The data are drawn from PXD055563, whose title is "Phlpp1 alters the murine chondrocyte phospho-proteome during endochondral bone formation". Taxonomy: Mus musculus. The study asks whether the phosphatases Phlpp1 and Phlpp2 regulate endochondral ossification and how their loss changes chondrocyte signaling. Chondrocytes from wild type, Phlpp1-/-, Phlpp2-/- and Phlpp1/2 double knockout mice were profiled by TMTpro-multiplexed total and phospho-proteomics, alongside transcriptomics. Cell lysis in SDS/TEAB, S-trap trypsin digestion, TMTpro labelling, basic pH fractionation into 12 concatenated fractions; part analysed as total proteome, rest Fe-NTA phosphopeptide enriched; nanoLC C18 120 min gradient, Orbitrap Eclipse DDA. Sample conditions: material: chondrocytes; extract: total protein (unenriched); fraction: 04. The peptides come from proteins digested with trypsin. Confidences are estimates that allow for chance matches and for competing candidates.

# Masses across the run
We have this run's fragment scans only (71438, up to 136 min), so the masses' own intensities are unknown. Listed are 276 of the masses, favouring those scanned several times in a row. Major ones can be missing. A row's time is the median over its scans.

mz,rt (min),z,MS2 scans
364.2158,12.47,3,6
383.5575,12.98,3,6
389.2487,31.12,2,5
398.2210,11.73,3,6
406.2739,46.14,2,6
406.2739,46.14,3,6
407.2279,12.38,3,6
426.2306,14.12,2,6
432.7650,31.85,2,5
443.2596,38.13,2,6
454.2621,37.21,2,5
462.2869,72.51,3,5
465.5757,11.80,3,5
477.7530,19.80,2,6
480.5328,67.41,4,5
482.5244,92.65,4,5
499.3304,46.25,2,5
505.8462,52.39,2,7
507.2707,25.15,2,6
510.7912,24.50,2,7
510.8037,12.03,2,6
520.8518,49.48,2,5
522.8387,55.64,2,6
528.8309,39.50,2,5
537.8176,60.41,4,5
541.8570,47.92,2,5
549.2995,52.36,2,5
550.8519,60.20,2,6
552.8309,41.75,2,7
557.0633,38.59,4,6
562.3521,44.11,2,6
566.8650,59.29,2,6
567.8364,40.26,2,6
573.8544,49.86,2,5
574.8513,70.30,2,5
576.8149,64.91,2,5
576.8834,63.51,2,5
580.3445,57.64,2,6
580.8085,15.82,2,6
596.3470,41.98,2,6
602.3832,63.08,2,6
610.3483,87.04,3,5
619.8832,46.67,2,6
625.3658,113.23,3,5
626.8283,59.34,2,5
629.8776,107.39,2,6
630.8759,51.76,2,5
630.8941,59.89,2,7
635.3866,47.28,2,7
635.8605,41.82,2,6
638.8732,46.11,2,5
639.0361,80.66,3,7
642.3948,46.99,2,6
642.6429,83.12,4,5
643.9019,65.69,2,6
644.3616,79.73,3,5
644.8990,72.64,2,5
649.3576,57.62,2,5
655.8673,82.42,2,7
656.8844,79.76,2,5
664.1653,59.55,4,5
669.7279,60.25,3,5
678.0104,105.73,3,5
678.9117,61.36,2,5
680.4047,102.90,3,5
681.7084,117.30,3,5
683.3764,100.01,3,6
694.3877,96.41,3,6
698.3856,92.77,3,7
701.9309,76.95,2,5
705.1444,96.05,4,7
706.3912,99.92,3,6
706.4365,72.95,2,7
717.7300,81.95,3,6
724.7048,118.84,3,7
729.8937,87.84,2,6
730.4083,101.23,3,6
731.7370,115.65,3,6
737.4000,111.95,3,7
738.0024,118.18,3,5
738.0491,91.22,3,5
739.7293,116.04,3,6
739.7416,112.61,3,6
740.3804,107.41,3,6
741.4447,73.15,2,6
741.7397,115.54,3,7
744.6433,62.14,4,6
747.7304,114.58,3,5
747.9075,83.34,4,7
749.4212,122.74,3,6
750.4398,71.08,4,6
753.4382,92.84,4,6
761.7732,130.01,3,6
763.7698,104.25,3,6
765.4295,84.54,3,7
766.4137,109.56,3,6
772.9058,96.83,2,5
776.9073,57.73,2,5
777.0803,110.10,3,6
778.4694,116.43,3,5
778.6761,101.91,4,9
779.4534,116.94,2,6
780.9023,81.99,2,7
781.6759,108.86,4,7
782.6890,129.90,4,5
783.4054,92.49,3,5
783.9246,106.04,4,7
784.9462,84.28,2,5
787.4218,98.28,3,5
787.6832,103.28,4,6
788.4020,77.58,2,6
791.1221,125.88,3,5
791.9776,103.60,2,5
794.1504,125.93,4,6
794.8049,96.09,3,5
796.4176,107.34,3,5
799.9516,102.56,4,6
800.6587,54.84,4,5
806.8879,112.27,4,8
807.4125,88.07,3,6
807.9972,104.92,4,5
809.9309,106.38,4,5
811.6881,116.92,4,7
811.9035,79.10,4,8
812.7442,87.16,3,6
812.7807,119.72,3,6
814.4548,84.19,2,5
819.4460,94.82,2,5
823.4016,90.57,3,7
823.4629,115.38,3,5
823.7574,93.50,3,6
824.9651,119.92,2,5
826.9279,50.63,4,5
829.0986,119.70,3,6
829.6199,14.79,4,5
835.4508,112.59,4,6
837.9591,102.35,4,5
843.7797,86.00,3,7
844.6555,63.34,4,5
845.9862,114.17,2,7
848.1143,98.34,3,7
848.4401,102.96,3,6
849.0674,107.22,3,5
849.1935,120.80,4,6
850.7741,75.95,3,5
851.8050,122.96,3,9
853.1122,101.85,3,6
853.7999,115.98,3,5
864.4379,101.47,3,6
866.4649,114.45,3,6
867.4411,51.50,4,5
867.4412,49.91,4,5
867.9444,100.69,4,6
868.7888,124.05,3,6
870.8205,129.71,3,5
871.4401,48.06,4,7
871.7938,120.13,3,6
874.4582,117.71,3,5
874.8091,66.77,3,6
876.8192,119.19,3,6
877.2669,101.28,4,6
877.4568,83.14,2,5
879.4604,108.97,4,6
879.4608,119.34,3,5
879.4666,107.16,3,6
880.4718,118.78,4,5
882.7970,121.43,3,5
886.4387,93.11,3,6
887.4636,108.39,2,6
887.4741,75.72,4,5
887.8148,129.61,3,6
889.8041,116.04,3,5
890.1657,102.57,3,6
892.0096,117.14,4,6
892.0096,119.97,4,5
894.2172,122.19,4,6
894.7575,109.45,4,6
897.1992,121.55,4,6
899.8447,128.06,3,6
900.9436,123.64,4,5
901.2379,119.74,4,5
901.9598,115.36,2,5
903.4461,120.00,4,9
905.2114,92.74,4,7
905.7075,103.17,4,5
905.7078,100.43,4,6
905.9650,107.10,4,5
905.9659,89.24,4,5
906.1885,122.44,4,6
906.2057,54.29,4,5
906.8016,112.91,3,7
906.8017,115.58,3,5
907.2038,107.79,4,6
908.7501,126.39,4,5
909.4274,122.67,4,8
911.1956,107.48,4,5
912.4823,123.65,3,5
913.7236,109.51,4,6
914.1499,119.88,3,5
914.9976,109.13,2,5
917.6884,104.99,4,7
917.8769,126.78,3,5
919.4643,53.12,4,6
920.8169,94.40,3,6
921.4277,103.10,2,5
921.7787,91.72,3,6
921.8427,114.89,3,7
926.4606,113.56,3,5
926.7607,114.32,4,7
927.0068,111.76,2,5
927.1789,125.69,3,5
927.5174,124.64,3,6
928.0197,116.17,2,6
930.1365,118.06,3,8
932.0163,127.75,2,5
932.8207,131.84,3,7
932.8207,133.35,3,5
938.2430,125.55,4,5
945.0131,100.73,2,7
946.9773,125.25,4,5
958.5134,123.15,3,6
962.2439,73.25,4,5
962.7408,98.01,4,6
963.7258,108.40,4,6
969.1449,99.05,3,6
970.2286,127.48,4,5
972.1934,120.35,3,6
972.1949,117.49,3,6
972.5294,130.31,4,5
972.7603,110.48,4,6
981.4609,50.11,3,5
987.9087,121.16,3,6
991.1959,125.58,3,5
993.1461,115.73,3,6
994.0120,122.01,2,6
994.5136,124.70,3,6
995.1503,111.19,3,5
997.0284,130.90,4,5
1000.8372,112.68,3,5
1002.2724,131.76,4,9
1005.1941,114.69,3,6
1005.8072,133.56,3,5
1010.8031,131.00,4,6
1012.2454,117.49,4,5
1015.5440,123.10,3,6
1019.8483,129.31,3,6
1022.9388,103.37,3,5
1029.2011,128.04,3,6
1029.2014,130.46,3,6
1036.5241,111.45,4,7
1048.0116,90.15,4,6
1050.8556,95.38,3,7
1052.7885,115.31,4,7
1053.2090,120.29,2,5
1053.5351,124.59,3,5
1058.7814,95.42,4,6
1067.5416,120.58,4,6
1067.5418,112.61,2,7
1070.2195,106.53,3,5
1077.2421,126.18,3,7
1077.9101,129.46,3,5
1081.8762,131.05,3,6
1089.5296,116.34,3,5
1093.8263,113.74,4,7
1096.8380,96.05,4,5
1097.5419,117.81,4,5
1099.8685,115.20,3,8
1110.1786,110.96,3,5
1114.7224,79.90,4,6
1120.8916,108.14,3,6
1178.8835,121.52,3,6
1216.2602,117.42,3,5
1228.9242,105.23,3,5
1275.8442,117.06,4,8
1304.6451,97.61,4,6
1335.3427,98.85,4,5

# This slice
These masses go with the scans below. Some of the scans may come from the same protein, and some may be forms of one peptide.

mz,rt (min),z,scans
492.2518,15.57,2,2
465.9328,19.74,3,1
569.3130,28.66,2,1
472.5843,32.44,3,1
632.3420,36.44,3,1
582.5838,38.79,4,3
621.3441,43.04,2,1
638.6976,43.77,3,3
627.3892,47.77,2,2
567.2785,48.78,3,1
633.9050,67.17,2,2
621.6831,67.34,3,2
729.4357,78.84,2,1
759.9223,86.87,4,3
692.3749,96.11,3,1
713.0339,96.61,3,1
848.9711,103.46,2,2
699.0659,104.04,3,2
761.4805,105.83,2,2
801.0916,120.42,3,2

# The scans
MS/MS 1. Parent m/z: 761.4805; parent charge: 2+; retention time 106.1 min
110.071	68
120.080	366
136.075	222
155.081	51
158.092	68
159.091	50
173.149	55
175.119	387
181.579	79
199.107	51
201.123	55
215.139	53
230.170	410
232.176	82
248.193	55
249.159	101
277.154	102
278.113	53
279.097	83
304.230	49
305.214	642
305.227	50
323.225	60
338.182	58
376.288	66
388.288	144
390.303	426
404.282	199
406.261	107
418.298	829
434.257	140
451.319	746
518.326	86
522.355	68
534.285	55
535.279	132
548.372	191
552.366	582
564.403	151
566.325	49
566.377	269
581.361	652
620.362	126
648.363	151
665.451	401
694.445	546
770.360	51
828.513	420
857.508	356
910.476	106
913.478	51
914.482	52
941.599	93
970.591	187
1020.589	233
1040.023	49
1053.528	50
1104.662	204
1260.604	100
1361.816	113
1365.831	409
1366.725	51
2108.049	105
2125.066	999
Peptide: [TMTpro]-IYLYLTK[TMTpro]
Estimated probability: 0.99
From: Glycine--tRNA ligase (Gars1, Q9CZD3)
Assignments:
418.298: b1
451.319: y1
581.361: b2
305.214: intact tag
552.366: y2
694.445: b3
390.303: a1
828.513: y4
665.451: y3
857.508: b4
136.075: imm. Y
1104.662: y6
970.591: b5
277.154: int. YL
249.159: int. YL-CO
941.599: y5
215.139: int. LT

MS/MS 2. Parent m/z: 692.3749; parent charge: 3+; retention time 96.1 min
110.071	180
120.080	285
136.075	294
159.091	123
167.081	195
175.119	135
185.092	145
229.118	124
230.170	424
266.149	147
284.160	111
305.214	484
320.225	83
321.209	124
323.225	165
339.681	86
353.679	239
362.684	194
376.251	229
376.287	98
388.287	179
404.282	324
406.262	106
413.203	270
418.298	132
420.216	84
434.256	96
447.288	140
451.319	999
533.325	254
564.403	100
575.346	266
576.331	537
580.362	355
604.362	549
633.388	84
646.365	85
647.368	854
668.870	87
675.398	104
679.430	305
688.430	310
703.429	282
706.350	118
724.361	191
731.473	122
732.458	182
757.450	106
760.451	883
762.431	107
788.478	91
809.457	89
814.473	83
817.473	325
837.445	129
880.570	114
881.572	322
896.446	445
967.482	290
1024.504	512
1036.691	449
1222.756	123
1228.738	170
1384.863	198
Peptide: [TMTpro]-AAQLC[Trioxidation]GAGMAAVVEK[TMTpro]
Estimated probability: 0.90
From: Hexokinase-1 (Hk1, P17710)
Assignments:
451.319: y1
1024.504: b8
305.214: intact tag
896.446: b6
580.362: y2
688.430: b4
679.430: y3
967.482: b7
575.346: b3
376.251: b1
447.288: b2

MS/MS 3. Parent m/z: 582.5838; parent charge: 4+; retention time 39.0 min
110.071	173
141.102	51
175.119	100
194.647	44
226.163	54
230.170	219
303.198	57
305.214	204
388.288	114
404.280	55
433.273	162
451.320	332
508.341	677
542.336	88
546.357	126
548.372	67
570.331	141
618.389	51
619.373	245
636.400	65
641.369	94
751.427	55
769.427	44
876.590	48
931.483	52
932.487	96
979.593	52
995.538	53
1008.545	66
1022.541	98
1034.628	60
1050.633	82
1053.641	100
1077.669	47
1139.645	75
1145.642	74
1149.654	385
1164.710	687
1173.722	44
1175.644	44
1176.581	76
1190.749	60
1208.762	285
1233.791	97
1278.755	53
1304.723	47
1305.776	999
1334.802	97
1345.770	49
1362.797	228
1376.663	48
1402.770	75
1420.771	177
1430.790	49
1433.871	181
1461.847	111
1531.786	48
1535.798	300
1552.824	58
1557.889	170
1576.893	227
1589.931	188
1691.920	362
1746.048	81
Peptide: [TMTpro]-K[TMTpro]RPAEN[Deamidated]GVDDQGK[TMTpro]
Estimated probability: 0.98
From: Ribosome production factor 2 homolog (Rpf2, Q9JJ80)
Assignments:
1305.776: b6
508.341: y2
1691.920: b10
451.320: y1
619.373: y3-NH3
1362.797: b7
1576.893: b9
305.214: intact tag
1022.541: y7
1334.802: a7
636.400: y3
1190.749: b5
751.427: y4
226.163: y1++
618.389: y3-H2O
1345.770: b7-NH3
876.590: b2-NH3
1173.722: b5-NH3

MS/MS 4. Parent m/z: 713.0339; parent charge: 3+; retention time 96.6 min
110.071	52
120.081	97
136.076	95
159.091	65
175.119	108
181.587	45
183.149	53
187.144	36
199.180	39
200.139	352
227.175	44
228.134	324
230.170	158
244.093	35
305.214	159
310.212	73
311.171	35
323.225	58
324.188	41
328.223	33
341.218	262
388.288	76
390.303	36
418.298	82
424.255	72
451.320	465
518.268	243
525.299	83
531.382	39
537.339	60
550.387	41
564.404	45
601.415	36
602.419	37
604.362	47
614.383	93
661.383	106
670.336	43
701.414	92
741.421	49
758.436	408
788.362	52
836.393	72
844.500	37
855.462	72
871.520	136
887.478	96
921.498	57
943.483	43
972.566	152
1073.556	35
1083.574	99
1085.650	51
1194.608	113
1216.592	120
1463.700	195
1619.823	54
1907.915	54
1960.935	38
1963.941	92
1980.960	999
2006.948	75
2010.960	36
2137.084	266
Peptide: no peptide assigned

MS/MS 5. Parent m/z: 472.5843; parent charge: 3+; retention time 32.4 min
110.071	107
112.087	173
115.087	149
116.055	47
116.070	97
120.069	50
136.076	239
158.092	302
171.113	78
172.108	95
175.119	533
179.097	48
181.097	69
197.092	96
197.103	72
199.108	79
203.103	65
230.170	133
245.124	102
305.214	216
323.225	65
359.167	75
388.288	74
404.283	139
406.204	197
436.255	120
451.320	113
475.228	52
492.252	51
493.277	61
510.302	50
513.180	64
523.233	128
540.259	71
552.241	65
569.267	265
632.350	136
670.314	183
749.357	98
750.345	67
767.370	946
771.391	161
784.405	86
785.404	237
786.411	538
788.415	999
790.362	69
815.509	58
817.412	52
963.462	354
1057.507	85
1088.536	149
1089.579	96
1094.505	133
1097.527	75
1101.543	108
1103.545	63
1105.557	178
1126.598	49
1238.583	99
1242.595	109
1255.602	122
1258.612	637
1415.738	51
Peptide: [TMTpro]-MGRPTYGSSR
Estimated probability: 0.99
From: Transformer-2 protein homolog beta (Tra2b, P62996)
Assignments:
767.370: y7
175.119: y1
963.462: y9-NH3
158.092: y1-NH3
569.267: y5
136.076: imm. Y
305.214: intact tag
406.204: y4
670.314: y6
112.087: imm. R-NH3
632.350: b3-NH3
436.255: b1
245.124: y2-NH3
749.357: y7-H2O
750.345: y7-NH3
552.241: y5-NH3
493.277: b2
1415.738: prec

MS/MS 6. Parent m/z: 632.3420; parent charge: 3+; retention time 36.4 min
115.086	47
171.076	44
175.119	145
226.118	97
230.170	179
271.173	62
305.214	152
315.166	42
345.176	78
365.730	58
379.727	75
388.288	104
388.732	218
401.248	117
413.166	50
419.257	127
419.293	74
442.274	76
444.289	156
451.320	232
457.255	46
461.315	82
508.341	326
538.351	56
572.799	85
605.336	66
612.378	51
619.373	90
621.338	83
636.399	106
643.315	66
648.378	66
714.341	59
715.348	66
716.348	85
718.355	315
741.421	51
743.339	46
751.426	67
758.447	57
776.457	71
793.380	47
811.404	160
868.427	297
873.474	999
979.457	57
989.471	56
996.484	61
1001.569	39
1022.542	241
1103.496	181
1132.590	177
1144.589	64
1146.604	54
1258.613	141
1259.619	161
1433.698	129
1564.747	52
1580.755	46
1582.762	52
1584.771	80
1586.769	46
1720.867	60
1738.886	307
Against scan 3, the neutral mass is about 432.30 Da lighter. Recurring here: scan 3's y1, y2, y3, y4 and y7. Shifted by that mass: scan 3's b5 to 758.447 (b4 here), b6 to 873.474 (b5 here), b9 to 1144.589 (b8 here), b10 to 1259.619 (b9 here).
Peptide: [TMTpro]-RPAEN[Deamidated]GVDDQGK[TMTpro]
Estimated probability: 0.99
From: Ribosome production factor 2 homolog (Rpf2, Q9JJ80)
Assignments:
873.474: b5
508.341: y2
1022.542: y7
451.320: y1
1259.619: b9
305.214: intact tag
636.399: y3
619.373: y3-NH3
572.799: b8++
461.315: b1
379.727: b4++
751.426: y4
1144.589: b8
271.173: b2-NH3++
714.341: b11-NH3++
758.447: b4
741.421: b4-NH3
612.378: b3-NH3
413.166: int. PAEN[Deamidated]

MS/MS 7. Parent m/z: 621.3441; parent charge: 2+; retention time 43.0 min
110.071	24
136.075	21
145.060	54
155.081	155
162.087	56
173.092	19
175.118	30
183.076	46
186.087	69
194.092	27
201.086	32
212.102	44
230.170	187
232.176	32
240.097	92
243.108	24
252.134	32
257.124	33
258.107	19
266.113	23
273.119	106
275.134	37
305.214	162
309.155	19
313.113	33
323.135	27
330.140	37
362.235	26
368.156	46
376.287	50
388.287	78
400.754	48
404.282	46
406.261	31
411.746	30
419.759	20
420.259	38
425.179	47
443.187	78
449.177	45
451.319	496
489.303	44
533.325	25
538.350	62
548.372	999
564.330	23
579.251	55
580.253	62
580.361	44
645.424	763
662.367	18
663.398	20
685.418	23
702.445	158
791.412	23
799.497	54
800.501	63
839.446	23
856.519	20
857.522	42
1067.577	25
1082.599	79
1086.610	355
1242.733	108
Peptide: [Acetyl]-ASGQGPGPPK[TMTpro]
Estimated probability: 0.99
From: Bcl-2 homologous antagonist/killer (Bak1, O08734)
Assignments:
548.372: y2
645.424: y3
451.319: y1
305.214: intact tag
702.445: y4
155.081: int. GP
273.119: int. SGQ
240.097: b3-H2O
443.187: b5
186.087: int. GQ
579.251: b7-H2O
799.497: y5
145.060: int. SG
425.179: b5-H2O
183.076: b2-H2O
368.156: b4-H2O
212.102: int. GPG
330.140: int. SGQG
201.086: b2
252.134: int. PGP
243.108: int. GQG
685.418: y4-NH3
856.519: y6
173.092: a2
258.107: b3
309.155: int. GPGP

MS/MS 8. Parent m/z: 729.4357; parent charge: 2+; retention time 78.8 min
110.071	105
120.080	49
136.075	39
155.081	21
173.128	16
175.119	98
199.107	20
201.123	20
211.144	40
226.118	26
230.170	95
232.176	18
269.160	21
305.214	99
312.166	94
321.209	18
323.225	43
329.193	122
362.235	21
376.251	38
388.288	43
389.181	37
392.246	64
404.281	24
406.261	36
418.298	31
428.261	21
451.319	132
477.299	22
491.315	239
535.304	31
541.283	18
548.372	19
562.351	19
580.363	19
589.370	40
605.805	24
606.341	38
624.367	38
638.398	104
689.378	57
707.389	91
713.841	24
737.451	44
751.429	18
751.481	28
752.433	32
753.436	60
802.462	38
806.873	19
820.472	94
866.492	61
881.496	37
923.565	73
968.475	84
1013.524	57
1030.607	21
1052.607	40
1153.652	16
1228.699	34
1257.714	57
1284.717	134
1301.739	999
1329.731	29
Peptide: [TMTpro]-TEATIPLVPGR
Estimated probability: 0.99
From: NEDD4 family-interacting protein 1 (Ndfip1, Q8R0W6)
Assignments:
329.193: y3
638.398: y6
305.214: intact tag
175.119: y1
312.166: y3-NH3
820.472: b5
707.389: b4
923.565: y9
689.378: b4-H2O
1052.607: y10
606.341: b3
802.462: b5-H2O
406.261: b1
535.304: b2
751.481: y7
1030.607: b7
428.261: y4

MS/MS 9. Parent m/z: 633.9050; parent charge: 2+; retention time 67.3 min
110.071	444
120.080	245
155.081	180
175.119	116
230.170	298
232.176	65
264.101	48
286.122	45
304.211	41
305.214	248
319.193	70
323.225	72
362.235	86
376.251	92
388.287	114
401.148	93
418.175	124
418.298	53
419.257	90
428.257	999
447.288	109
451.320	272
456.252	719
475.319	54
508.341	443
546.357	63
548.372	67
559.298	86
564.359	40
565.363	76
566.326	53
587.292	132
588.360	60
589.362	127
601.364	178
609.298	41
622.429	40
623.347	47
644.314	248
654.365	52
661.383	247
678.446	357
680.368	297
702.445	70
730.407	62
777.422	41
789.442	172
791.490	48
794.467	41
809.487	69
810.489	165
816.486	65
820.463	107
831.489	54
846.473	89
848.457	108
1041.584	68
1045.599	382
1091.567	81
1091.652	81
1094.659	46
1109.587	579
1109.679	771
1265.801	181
Peptide: [TMTpro]-LGGGLGGK[TMTpro]
Estimated probability: 0.80
Competing matches: another sequence or form (confidence 0.20)
From: U11/U12 small nuclear ribonucleoprotein 35 kDa protein (Snrnp35, Q9D384), if the peptide is right
Assignments:
508.341: y2
678.446: y4
451.320: y1
305.214: intact tag
589.362: b4
565.363: y3
702.445: b5
816.486: b7
475.319: b2
418.298: b1

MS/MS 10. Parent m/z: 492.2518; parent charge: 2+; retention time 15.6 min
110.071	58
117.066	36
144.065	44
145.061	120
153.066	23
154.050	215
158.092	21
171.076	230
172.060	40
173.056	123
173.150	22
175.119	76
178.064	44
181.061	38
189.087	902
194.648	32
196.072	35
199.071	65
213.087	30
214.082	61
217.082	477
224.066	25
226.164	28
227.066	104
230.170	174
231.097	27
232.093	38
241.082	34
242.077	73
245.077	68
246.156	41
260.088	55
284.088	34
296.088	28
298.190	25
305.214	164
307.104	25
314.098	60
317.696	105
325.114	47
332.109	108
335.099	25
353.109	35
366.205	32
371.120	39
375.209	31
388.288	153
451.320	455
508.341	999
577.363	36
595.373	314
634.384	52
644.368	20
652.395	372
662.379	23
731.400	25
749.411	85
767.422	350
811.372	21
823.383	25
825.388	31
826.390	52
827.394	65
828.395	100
Peptide: SEDGSGK[TMTpro]
Estimated probability: 0.98
From: Hexokinase-1 (Hk1, P17710) (or a close relative)
Assignments:
508.341: y2
189.087: a2
217.082: b2
451.320: y1
652.395: y4
767.422: y5
595.373: y3
305.214: intact tag
173.056: int. DG
145.061: int. GS
332.109: b3
317.696: y4-H2O++
227.066: int. ED-H2O
749.411: y5-H2O
242.077: int. DGS-H2O
245.077: int. ED
199.071: b2-H2O
314.098: b3-H2O
260.088: int. DGS
634.384: y4-H2O
371.120: b4-H2O
577.363: y3-H2O
117.066: int. GS-CO
375.209: y5-H2O++

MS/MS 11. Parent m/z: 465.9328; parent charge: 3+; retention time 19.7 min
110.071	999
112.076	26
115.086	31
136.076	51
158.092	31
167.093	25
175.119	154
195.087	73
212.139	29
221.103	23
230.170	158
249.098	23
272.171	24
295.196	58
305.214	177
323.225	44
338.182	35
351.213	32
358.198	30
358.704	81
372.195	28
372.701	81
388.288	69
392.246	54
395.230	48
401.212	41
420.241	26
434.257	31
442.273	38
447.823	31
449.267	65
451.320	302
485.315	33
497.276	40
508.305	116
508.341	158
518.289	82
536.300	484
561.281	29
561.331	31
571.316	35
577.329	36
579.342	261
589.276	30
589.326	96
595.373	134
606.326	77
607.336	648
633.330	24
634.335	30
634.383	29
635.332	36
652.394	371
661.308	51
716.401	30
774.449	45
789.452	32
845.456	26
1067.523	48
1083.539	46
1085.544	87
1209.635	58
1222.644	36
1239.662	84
Peptide: [TMTpro]-SGSAHGSGK[TMTpro]
Estimated probability: 0.99
From: Transformer-2 protein homolog beta (Tra2b, P62996)
Assignments:
110.071: imm. H
607.336: b4
536.300: b3
652.394: y4
451.320: y1
579.342: a4
305.214: intact tag
508.341: y2
595.373: y3
508.305: a3
589.326: b4-H2O
518.289: b3-H2O
372.701: b5++
195.087: int. HG
449.267: b2
392.246: b1
395.230: y5++
401.212: b6++
789.452: y5
634.383: y4-H2O
167.093: int. HG-CO

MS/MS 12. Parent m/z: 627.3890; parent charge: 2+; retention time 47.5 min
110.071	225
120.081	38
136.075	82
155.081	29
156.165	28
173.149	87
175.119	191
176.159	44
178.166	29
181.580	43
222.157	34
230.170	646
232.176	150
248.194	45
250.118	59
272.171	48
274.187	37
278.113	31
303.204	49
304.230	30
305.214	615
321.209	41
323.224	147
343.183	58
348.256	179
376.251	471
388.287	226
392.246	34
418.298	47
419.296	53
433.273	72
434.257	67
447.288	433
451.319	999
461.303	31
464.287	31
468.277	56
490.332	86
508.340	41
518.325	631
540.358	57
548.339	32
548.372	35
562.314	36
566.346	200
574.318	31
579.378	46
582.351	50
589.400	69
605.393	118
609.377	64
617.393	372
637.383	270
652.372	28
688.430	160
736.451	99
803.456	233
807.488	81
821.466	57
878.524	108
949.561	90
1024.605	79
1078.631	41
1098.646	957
Peptide: [TMTpro]-AAAVADK[TMTpro]
Estimated probability: 0.99
From: Transcriptional adapter 3 (Tada3, Q8R0L9)
Assignments:
451.319: y1
518.325: b3
305.214: intact tag
376.251: b1
447.288: b2
617.393: b4
637.383: y3
803.456: b6
566.346: y2
348.256: a1
688.430: b5
878.524: y6
736.451: y4
490.332: a3
807.488: y5
589.400: a4
419.296: a2
548.339: y2-H2O

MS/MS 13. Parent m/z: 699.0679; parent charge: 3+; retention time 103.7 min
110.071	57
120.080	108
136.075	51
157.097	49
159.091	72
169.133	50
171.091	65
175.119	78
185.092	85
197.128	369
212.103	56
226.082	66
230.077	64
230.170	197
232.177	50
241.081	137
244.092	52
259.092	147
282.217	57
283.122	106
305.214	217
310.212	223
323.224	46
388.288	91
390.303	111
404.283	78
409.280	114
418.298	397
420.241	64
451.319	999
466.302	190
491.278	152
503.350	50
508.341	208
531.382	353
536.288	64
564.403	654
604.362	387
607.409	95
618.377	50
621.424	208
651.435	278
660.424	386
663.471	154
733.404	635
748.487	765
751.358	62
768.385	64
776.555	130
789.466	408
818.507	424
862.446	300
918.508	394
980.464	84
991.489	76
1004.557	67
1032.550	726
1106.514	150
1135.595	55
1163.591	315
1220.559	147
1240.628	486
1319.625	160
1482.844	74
Peptide: [TMTpro]-LIEEENMLAPSLK[TMTpro]
Estimated probability: 0.99
From: Gamma-tubulin complex component 4 (Tubgcp4, Q9D4F8)
Assignments:
451.319: y1
748.487: y4
1032.550: b6
564.403: y2
789.466: b4
418.298: b1
918.508: b5
660.424: b3
531.382: b2
1163.591: b7
651.435: y3
305.214: intact tag
259.092: int. EE
241.081: int. EE-H2O
390.303: a1
185.092: int. PS
1004.557: a6
226.082: int. EN-H2O
1135.595: a7
244.092: int. EN
157.097: int. PS-CO

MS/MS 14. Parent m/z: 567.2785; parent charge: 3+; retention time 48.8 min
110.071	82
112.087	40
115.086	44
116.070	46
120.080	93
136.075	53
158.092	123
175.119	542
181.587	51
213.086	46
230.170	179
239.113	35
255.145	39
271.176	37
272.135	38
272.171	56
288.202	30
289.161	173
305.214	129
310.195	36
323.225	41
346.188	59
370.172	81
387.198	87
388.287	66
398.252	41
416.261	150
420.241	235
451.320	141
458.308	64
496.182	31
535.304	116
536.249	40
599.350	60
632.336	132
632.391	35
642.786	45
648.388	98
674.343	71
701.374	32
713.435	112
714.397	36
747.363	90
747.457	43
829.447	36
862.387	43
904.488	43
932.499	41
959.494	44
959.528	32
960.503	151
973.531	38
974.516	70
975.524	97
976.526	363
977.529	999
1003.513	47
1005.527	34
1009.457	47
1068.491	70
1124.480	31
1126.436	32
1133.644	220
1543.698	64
Peptide: [TMTpro]-RDDFDDTDQLR
Estimated probability: 0.98
From: NEDD4 family-interacting protein 1 (Ndfip1, Q8R0W6)
Assignments:
175.119: y1
416.261: y3
632.336: y5
305.214: intact tag
158.092: y1-NH3
120.080: imm. F
747.363: y6
674.343: b3-NH3
1068.491: b6
346.188: b3++
1009.457: y8
642.786: b8++
862.387: y7
398.252: y3-H2O
112.087: imm. R-NH3
271.176: y2-NH3
1124.480: y9
288.202: y2

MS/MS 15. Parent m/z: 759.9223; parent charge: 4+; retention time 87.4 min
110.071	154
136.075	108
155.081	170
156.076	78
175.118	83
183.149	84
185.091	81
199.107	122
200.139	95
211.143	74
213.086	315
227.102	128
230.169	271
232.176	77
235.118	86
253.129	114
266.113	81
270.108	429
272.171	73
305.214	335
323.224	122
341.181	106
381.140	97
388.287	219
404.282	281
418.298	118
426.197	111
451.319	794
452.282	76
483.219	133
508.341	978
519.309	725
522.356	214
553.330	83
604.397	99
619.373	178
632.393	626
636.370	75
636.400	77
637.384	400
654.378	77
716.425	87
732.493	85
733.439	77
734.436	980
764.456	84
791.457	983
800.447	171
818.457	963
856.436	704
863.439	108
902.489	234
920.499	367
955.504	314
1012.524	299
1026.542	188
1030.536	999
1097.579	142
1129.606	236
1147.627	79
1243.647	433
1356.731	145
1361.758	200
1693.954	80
Peptide: [TMTpro]-FTTSDVAAIETDK[TMTpro]EGVQNAK[TMTpro]
Estimated probability: 0.99
From: Hexokinase-1 (Hk1, P17710)
Assignments:
451.319: y1
856.436: b5
305.214: intact tag
955.504: b6
522.356: y2
1026.542: b7
619.373: y3-NH3
1097.579: b8
764.456: y4
553.330: b2
654.378: b3
636.400: y3
452.282: b1
636.370: b3-H2O

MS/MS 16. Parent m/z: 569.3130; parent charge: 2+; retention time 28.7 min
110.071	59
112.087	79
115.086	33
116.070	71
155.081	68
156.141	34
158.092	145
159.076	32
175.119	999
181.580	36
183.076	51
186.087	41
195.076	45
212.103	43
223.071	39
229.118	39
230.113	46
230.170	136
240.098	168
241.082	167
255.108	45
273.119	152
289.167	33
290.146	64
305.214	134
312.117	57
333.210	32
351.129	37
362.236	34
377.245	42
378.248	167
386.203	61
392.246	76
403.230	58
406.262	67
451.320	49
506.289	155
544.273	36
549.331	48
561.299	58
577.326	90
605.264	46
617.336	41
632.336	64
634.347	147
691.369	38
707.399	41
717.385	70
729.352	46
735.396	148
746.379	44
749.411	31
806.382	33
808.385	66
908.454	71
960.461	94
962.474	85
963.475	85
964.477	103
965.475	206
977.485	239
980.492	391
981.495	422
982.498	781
Peptide: [TMTpro]-SNAGTLDR
Estimated probability: 0.99
From: Uridine-cytidine kinase-like 1 (Uckl1, Q91YL3)
Assignments:
175.119: y1
506.289: b2
273.119: y2-NH3
735.396: b5
634.347: b4
158.092: y1-NH3
305.214: intact tag
577.326: b3
112.087: imm. R-NH3
392.246: b1
717.385: b5-H2O
290.146: y2
632.336: y6
386.203: y3-NH3
561.299: y5
403.230: y3
549.331: a3
230.113: int. AGT
729.352: y7-NH3
746.379: y7
212.103: int. AGT-H2O
707.399: a5
544.273: y5-NH3

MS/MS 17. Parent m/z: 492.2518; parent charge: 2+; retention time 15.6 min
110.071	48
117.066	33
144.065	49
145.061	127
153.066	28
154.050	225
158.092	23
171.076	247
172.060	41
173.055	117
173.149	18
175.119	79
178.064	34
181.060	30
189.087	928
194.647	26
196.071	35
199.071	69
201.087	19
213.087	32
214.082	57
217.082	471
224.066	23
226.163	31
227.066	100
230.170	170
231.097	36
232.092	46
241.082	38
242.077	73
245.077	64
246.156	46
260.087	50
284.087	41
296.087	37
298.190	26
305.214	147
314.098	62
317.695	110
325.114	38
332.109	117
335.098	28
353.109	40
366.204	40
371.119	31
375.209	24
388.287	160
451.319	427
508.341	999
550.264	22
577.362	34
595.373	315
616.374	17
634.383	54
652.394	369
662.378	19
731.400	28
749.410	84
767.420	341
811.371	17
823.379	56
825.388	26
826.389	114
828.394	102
Same precursor as scan 10 and at about the same time. Shared peaks include scan 10's b2, b3, y1, y2, y3, y4 and y5.
Peptide: SEDGSGK[TMTpro]
Estimated probability: 0.98
From: Hexokinase-1 (Hk1, P17710) (or a close relative)
Assignments:
508.341: y2
189.087: a2
217.082: b2
451.319: y1
652.394: y4
767.420: y5
595.373: y3
305.214: intact tag
145.061: int. GS
332.109: b3
173.055: int. DG
317.695: y4-H2O++
227.066: int. ED-H2O
749.410: y5-H2O
242.077: int. DGS-H2O
199.071: b2-H2O
245.077: int. ED
314.098: b3-H2O
634.383: y4-H2O
260.087: int. DGS
577.362: y3-H2O
117.066: int. GS-CO
371.119: b4-H2O
375.209: y5-H2O++

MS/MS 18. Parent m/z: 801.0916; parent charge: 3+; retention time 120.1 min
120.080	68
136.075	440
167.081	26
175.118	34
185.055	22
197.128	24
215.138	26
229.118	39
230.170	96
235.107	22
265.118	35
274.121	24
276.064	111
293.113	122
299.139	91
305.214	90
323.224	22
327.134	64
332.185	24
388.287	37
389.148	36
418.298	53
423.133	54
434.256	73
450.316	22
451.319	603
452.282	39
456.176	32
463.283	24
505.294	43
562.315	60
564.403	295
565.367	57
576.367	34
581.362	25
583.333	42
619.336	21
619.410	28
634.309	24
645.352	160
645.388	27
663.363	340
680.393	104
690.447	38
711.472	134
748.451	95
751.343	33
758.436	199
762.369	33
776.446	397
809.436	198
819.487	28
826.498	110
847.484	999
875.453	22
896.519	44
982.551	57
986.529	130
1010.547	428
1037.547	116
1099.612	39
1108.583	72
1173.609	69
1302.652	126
Peptide: [TMTpro]-EAGTLAYYEIC[Carbamidomethyl]DFLK[TMTpro]
Estimated probability: 0.99
From: Chitinase-3-like protein 1 (Chi3l1, Q61362)
Assignments:
847.484: b6
451.319: y1
136.075: imm. Y
1010.547: b7
776.446: b5
663.363: b4
564.403: y2
758.436: b5-H2O
645.352: b4-H2O
711.472: y3
986.529: y5
1302.652: b9
293.113: int. YE
276.064: int. C[Carbamidomethyl]D
826.498: y4
748.451: a5
299.139: int. YY-CO
305.214: intact tag
434.256: b1
1173.609: b8
120.080: imm. F
327.134: int. YY
562.315: b3
982.551: a7
423.133: int. C[Carbamidomethyl]DF
505.294: b2
1099.612: y6
389.148: int. IC[Carbamidomethyl]D
265.118: int. YE-CO
456.176: int. YYE
819.487: a6
215.138: int. TL
274.121: int. IC[Carbamidomethyl]
197.128: int. TL-H2O
235.107: int. AY
Likely interfering peptide: [TMTpro]-FLDELDAVEMD [z=2] - b2 565.367, b3 680.393, b4 809.436, b6 1037.547, b7 1108.583

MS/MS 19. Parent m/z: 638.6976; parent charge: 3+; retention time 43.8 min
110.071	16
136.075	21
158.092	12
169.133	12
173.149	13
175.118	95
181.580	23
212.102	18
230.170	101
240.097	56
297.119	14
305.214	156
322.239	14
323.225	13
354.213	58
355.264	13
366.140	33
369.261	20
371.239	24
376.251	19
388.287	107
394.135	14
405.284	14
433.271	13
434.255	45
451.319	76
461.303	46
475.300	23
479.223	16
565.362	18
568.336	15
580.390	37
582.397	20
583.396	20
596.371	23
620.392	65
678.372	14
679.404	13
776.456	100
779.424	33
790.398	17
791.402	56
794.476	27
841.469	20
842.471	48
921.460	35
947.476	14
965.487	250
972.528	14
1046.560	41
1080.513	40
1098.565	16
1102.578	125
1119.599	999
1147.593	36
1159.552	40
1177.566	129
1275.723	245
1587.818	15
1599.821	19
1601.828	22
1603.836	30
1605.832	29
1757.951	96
Peptide: [TMTpro]-K[TMTpro]PN[Deamidated]GETSTTTIR
Estimated probability: 0.99
From: Sodium/calcium exchanger 3 (Slc8a3, S4R2P9)
Assignments:
965.487: y9
305.214: intact tag
1177.566: y11
175.118: y1
1080.513: y10
1159.552: y11-H2O
779.424: y7
371.239: y3-H2O
475.300: b3++
369.261: b1++
568.336: b5++
678.372: y6
947.476: y9-H2O
158.092: y1-NH3

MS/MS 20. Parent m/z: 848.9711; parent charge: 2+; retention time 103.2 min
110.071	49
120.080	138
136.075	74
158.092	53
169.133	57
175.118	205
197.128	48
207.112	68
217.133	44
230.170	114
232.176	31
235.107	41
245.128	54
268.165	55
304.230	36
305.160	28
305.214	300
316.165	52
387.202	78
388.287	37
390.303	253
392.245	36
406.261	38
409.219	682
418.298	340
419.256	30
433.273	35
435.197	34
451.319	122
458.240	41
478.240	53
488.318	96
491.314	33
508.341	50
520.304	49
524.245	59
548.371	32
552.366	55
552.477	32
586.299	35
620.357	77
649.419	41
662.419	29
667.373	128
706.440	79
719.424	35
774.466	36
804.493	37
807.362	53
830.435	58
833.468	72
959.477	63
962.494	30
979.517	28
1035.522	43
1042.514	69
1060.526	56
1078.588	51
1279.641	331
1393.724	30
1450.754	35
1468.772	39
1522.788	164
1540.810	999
Peptide: [TMTpro]-LPFAAAQIGN[Deamidated]SFR
Estimated probability: 0.99
From: Glycine--tRNA ligase (Gars1, Q9CZD3)
Assignments:
409.219: y3
418.298: b1
1279.641: y12
305.214: intact tag
390.303: a1
175.118: y1
120.080: imm. F
387.202: int. PFAA
524.245: y4
158.092: y1-NH3
316.165: int. PFA
1035.522: y10
458.240: int. PFAAA
804.493: b5
586.299: int. PFAAAQ
662.419: b3
305.160: y2-NH3

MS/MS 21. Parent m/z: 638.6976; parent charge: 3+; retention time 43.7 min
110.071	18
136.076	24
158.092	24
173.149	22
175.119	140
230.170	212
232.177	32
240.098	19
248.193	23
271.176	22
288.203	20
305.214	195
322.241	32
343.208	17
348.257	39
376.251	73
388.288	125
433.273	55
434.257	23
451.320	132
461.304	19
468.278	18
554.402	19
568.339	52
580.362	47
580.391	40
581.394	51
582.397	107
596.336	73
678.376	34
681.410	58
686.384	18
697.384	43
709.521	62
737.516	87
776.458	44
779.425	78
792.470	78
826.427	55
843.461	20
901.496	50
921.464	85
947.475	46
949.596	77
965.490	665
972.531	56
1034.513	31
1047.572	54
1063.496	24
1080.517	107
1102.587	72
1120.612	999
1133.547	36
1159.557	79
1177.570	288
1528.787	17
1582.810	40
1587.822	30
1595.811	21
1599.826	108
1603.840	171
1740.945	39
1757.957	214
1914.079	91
Same precursor as scan 19 and at about the same time. Recurring here: that scan's b5++, y1, y6, y7, y9, y10 and y11.
Peptide: [TMTpro]-K[TMTpro]PN[Deamidated]GETSTTTIR
Estimated probability: 0.99
From: Sodium/calcium exchanger 3 (Slc8a3, S4R2P9)
Assignments:
965.490: y9
1177.570: y11
305.214: intact tag
175.119: y1
1080.517: y10
1914.079: prec
737.516: b1
1159.557: y11-H2O
779.425: y7
949.596: b3
709.521: a1
568.339: b5++
947.475: y9-H2O
678.376: y6
1063.496: y10-NH3
158.092: y1-NH3
271.176: y2-NH3
288.203: y2

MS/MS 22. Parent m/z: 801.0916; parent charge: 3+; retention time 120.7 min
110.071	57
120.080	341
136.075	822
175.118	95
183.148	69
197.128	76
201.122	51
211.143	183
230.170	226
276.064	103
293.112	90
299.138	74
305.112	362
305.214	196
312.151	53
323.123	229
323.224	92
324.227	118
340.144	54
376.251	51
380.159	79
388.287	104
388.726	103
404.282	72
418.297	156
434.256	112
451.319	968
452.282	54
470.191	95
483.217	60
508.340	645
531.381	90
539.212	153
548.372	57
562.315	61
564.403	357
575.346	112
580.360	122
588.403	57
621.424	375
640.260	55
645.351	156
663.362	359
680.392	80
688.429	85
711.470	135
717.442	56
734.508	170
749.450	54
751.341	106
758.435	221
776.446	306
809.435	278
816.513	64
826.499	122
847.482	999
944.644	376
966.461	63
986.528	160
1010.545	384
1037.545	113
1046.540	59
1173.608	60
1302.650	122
The same precursor as scan 18. Shared peaks include scan 18's b7, b8, b9, y1, y2, y3, y4 and y5.
Peptide: [TMTpro]-EAGTLAYYEIC[Carbamidomethyl]DFLK[TMTpro]
Estimated probability: 0.99
From: Chitinase-3-like protein 1 (Chi3l1, Q61362)
Assignments:
847.482: b6
451.319: y1
136.075: imm. Y
1010.545: b7
663.362: b4
564.403: y2
120.080: imm. F
776.446: b5
758.435: b5-H2O
305.214: intact tag
986.528: y5
645.351: b4-H2O
711.470: y3
1302.650: b9
826.499: y4
434.256: b1
276.064: int. C[Carbamidomethyl]D
293.112: int. YE
562.315: b3
1173.608: b8

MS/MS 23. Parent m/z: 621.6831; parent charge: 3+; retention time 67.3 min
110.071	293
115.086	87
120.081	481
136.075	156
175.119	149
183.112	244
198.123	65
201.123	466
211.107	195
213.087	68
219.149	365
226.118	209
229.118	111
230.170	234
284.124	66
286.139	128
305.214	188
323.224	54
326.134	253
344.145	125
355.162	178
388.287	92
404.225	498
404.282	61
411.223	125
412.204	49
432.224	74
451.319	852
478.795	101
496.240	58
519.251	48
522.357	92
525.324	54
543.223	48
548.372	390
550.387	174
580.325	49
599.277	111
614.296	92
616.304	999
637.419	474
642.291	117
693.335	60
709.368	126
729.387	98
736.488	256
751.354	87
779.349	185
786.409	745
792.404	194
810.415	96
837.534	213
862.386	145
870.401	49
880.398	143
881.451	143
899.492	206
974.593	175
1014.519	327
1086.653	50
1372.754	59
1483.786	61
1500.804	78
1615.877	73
Peptide: unknown

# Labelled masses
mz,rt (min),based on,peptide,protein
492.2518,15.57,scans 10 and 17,SEDGSGK[TMTpro],Hk1 (or a close relative)
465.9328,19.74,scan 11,[TMTpro]-SGSAHGSGK[TMTpro],Tra2b
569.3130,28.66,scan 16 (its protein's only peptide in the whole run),[TMTpro]-SNAGTLDR,Uckl1 (rests on one peptide)
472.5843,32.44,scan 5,[TMTpro]-MGRPTYGSSR,Tra2b
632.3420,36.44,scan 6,[TMTpro]-RPAEN[Deamidated]GVDDQGK[TMTpro],Rpf2
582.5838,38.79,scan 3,[TMTpro]-K[TMTpro]RPAEN[Deamidated]GVDDQGK[TMTpro],Rpf2
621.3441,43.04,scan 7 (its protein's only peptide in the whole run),[Acetyl]-ASGQGPGPPK[TMTpro],Bak1 (rests on one peptide)
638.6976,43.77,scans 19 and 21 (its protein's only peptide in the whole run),[TMTpro]-K[TMTpro]PN[Deamidated]GETSTTTIR,Slc8a3 (rests on one peptide)
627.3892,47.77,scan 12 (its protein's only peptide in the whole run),[TMTpro]-AAAVADK[TMTpro],Tada3 (rests on one peptide)
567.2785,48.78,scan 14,[TMTpro]-RDDFDDTDQLR,Ndfip1
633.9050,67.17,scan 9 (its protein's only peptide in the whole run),[TMTpro]-LGGGLGGK[TMTpro] (uncertain),"Snrnp35, if the peptide is right (rests on one peptide)"
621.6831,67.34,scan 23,unknown,-
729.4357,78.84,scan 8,[TMTpro]-TEATIPLVPGR,Ndfip1
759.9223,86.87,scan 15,[TMTpro]-FTTSDVAAIETDK[TMTpro]EGVQNAK[TMTpro],Hk1
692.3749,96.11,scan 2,[TMTpro]-AAQLC[Trioxidation]GAGMAAVVEK[TMTpro],Hk1
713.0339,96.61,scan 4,unknown,-
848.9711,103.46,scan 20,[TMTpro]-LPFAAAQIGN[Deamidated]SFR,Gars1
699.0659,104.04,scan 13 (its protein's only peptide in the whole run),[TMTpro]-LIEEENMLAPSLK[TMTpro],Tubgcp4 (rests on one peptide)
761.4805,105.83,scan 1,[TMTpro]-IYLYLTK[TMTpro],Gars1
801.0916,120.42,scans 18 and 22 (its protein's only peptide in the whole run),[TMTpro]-EAGTLAYYEIC[Carbamidomethyl]DFLK[TMTpro],Chi3l1 (rests on one peptide)

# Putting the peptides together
- Scans 1 and 20: 2 peptides of Glycine--tRNA ligase (Gars1, Q9CZD3). These scans cover residues 309-321 and 403-409 of its 729 residues.
- Scans 2, 10, 15 and 17: 3 peptides of Hexokinase-1 (Hk1, P17710). These scans cover residues 390-409, 886-900 and 949-955 of its 974 residues. 1 of the peptides could also come from a close relative.
- Scans 3 and 6: 2 peptides of Ribosome production factor 2 homolog (Rpf2, Q9JJ80). These scans cover residues 286-298 of its 306 residues.
- Scans 5 and 11: 2 peptides of Transformer-2 protein homolog beta (Tra2b, P62996). These scans cover residues 20-28 and 208-217 of its 288 residues.
- Scans 8 and 14: 2 peptides of NEDD4 family-interacting protein 1 (Ndfip1, Q8R0W6). These scans cover residues 84-94 and 101-111 of its 221 residues.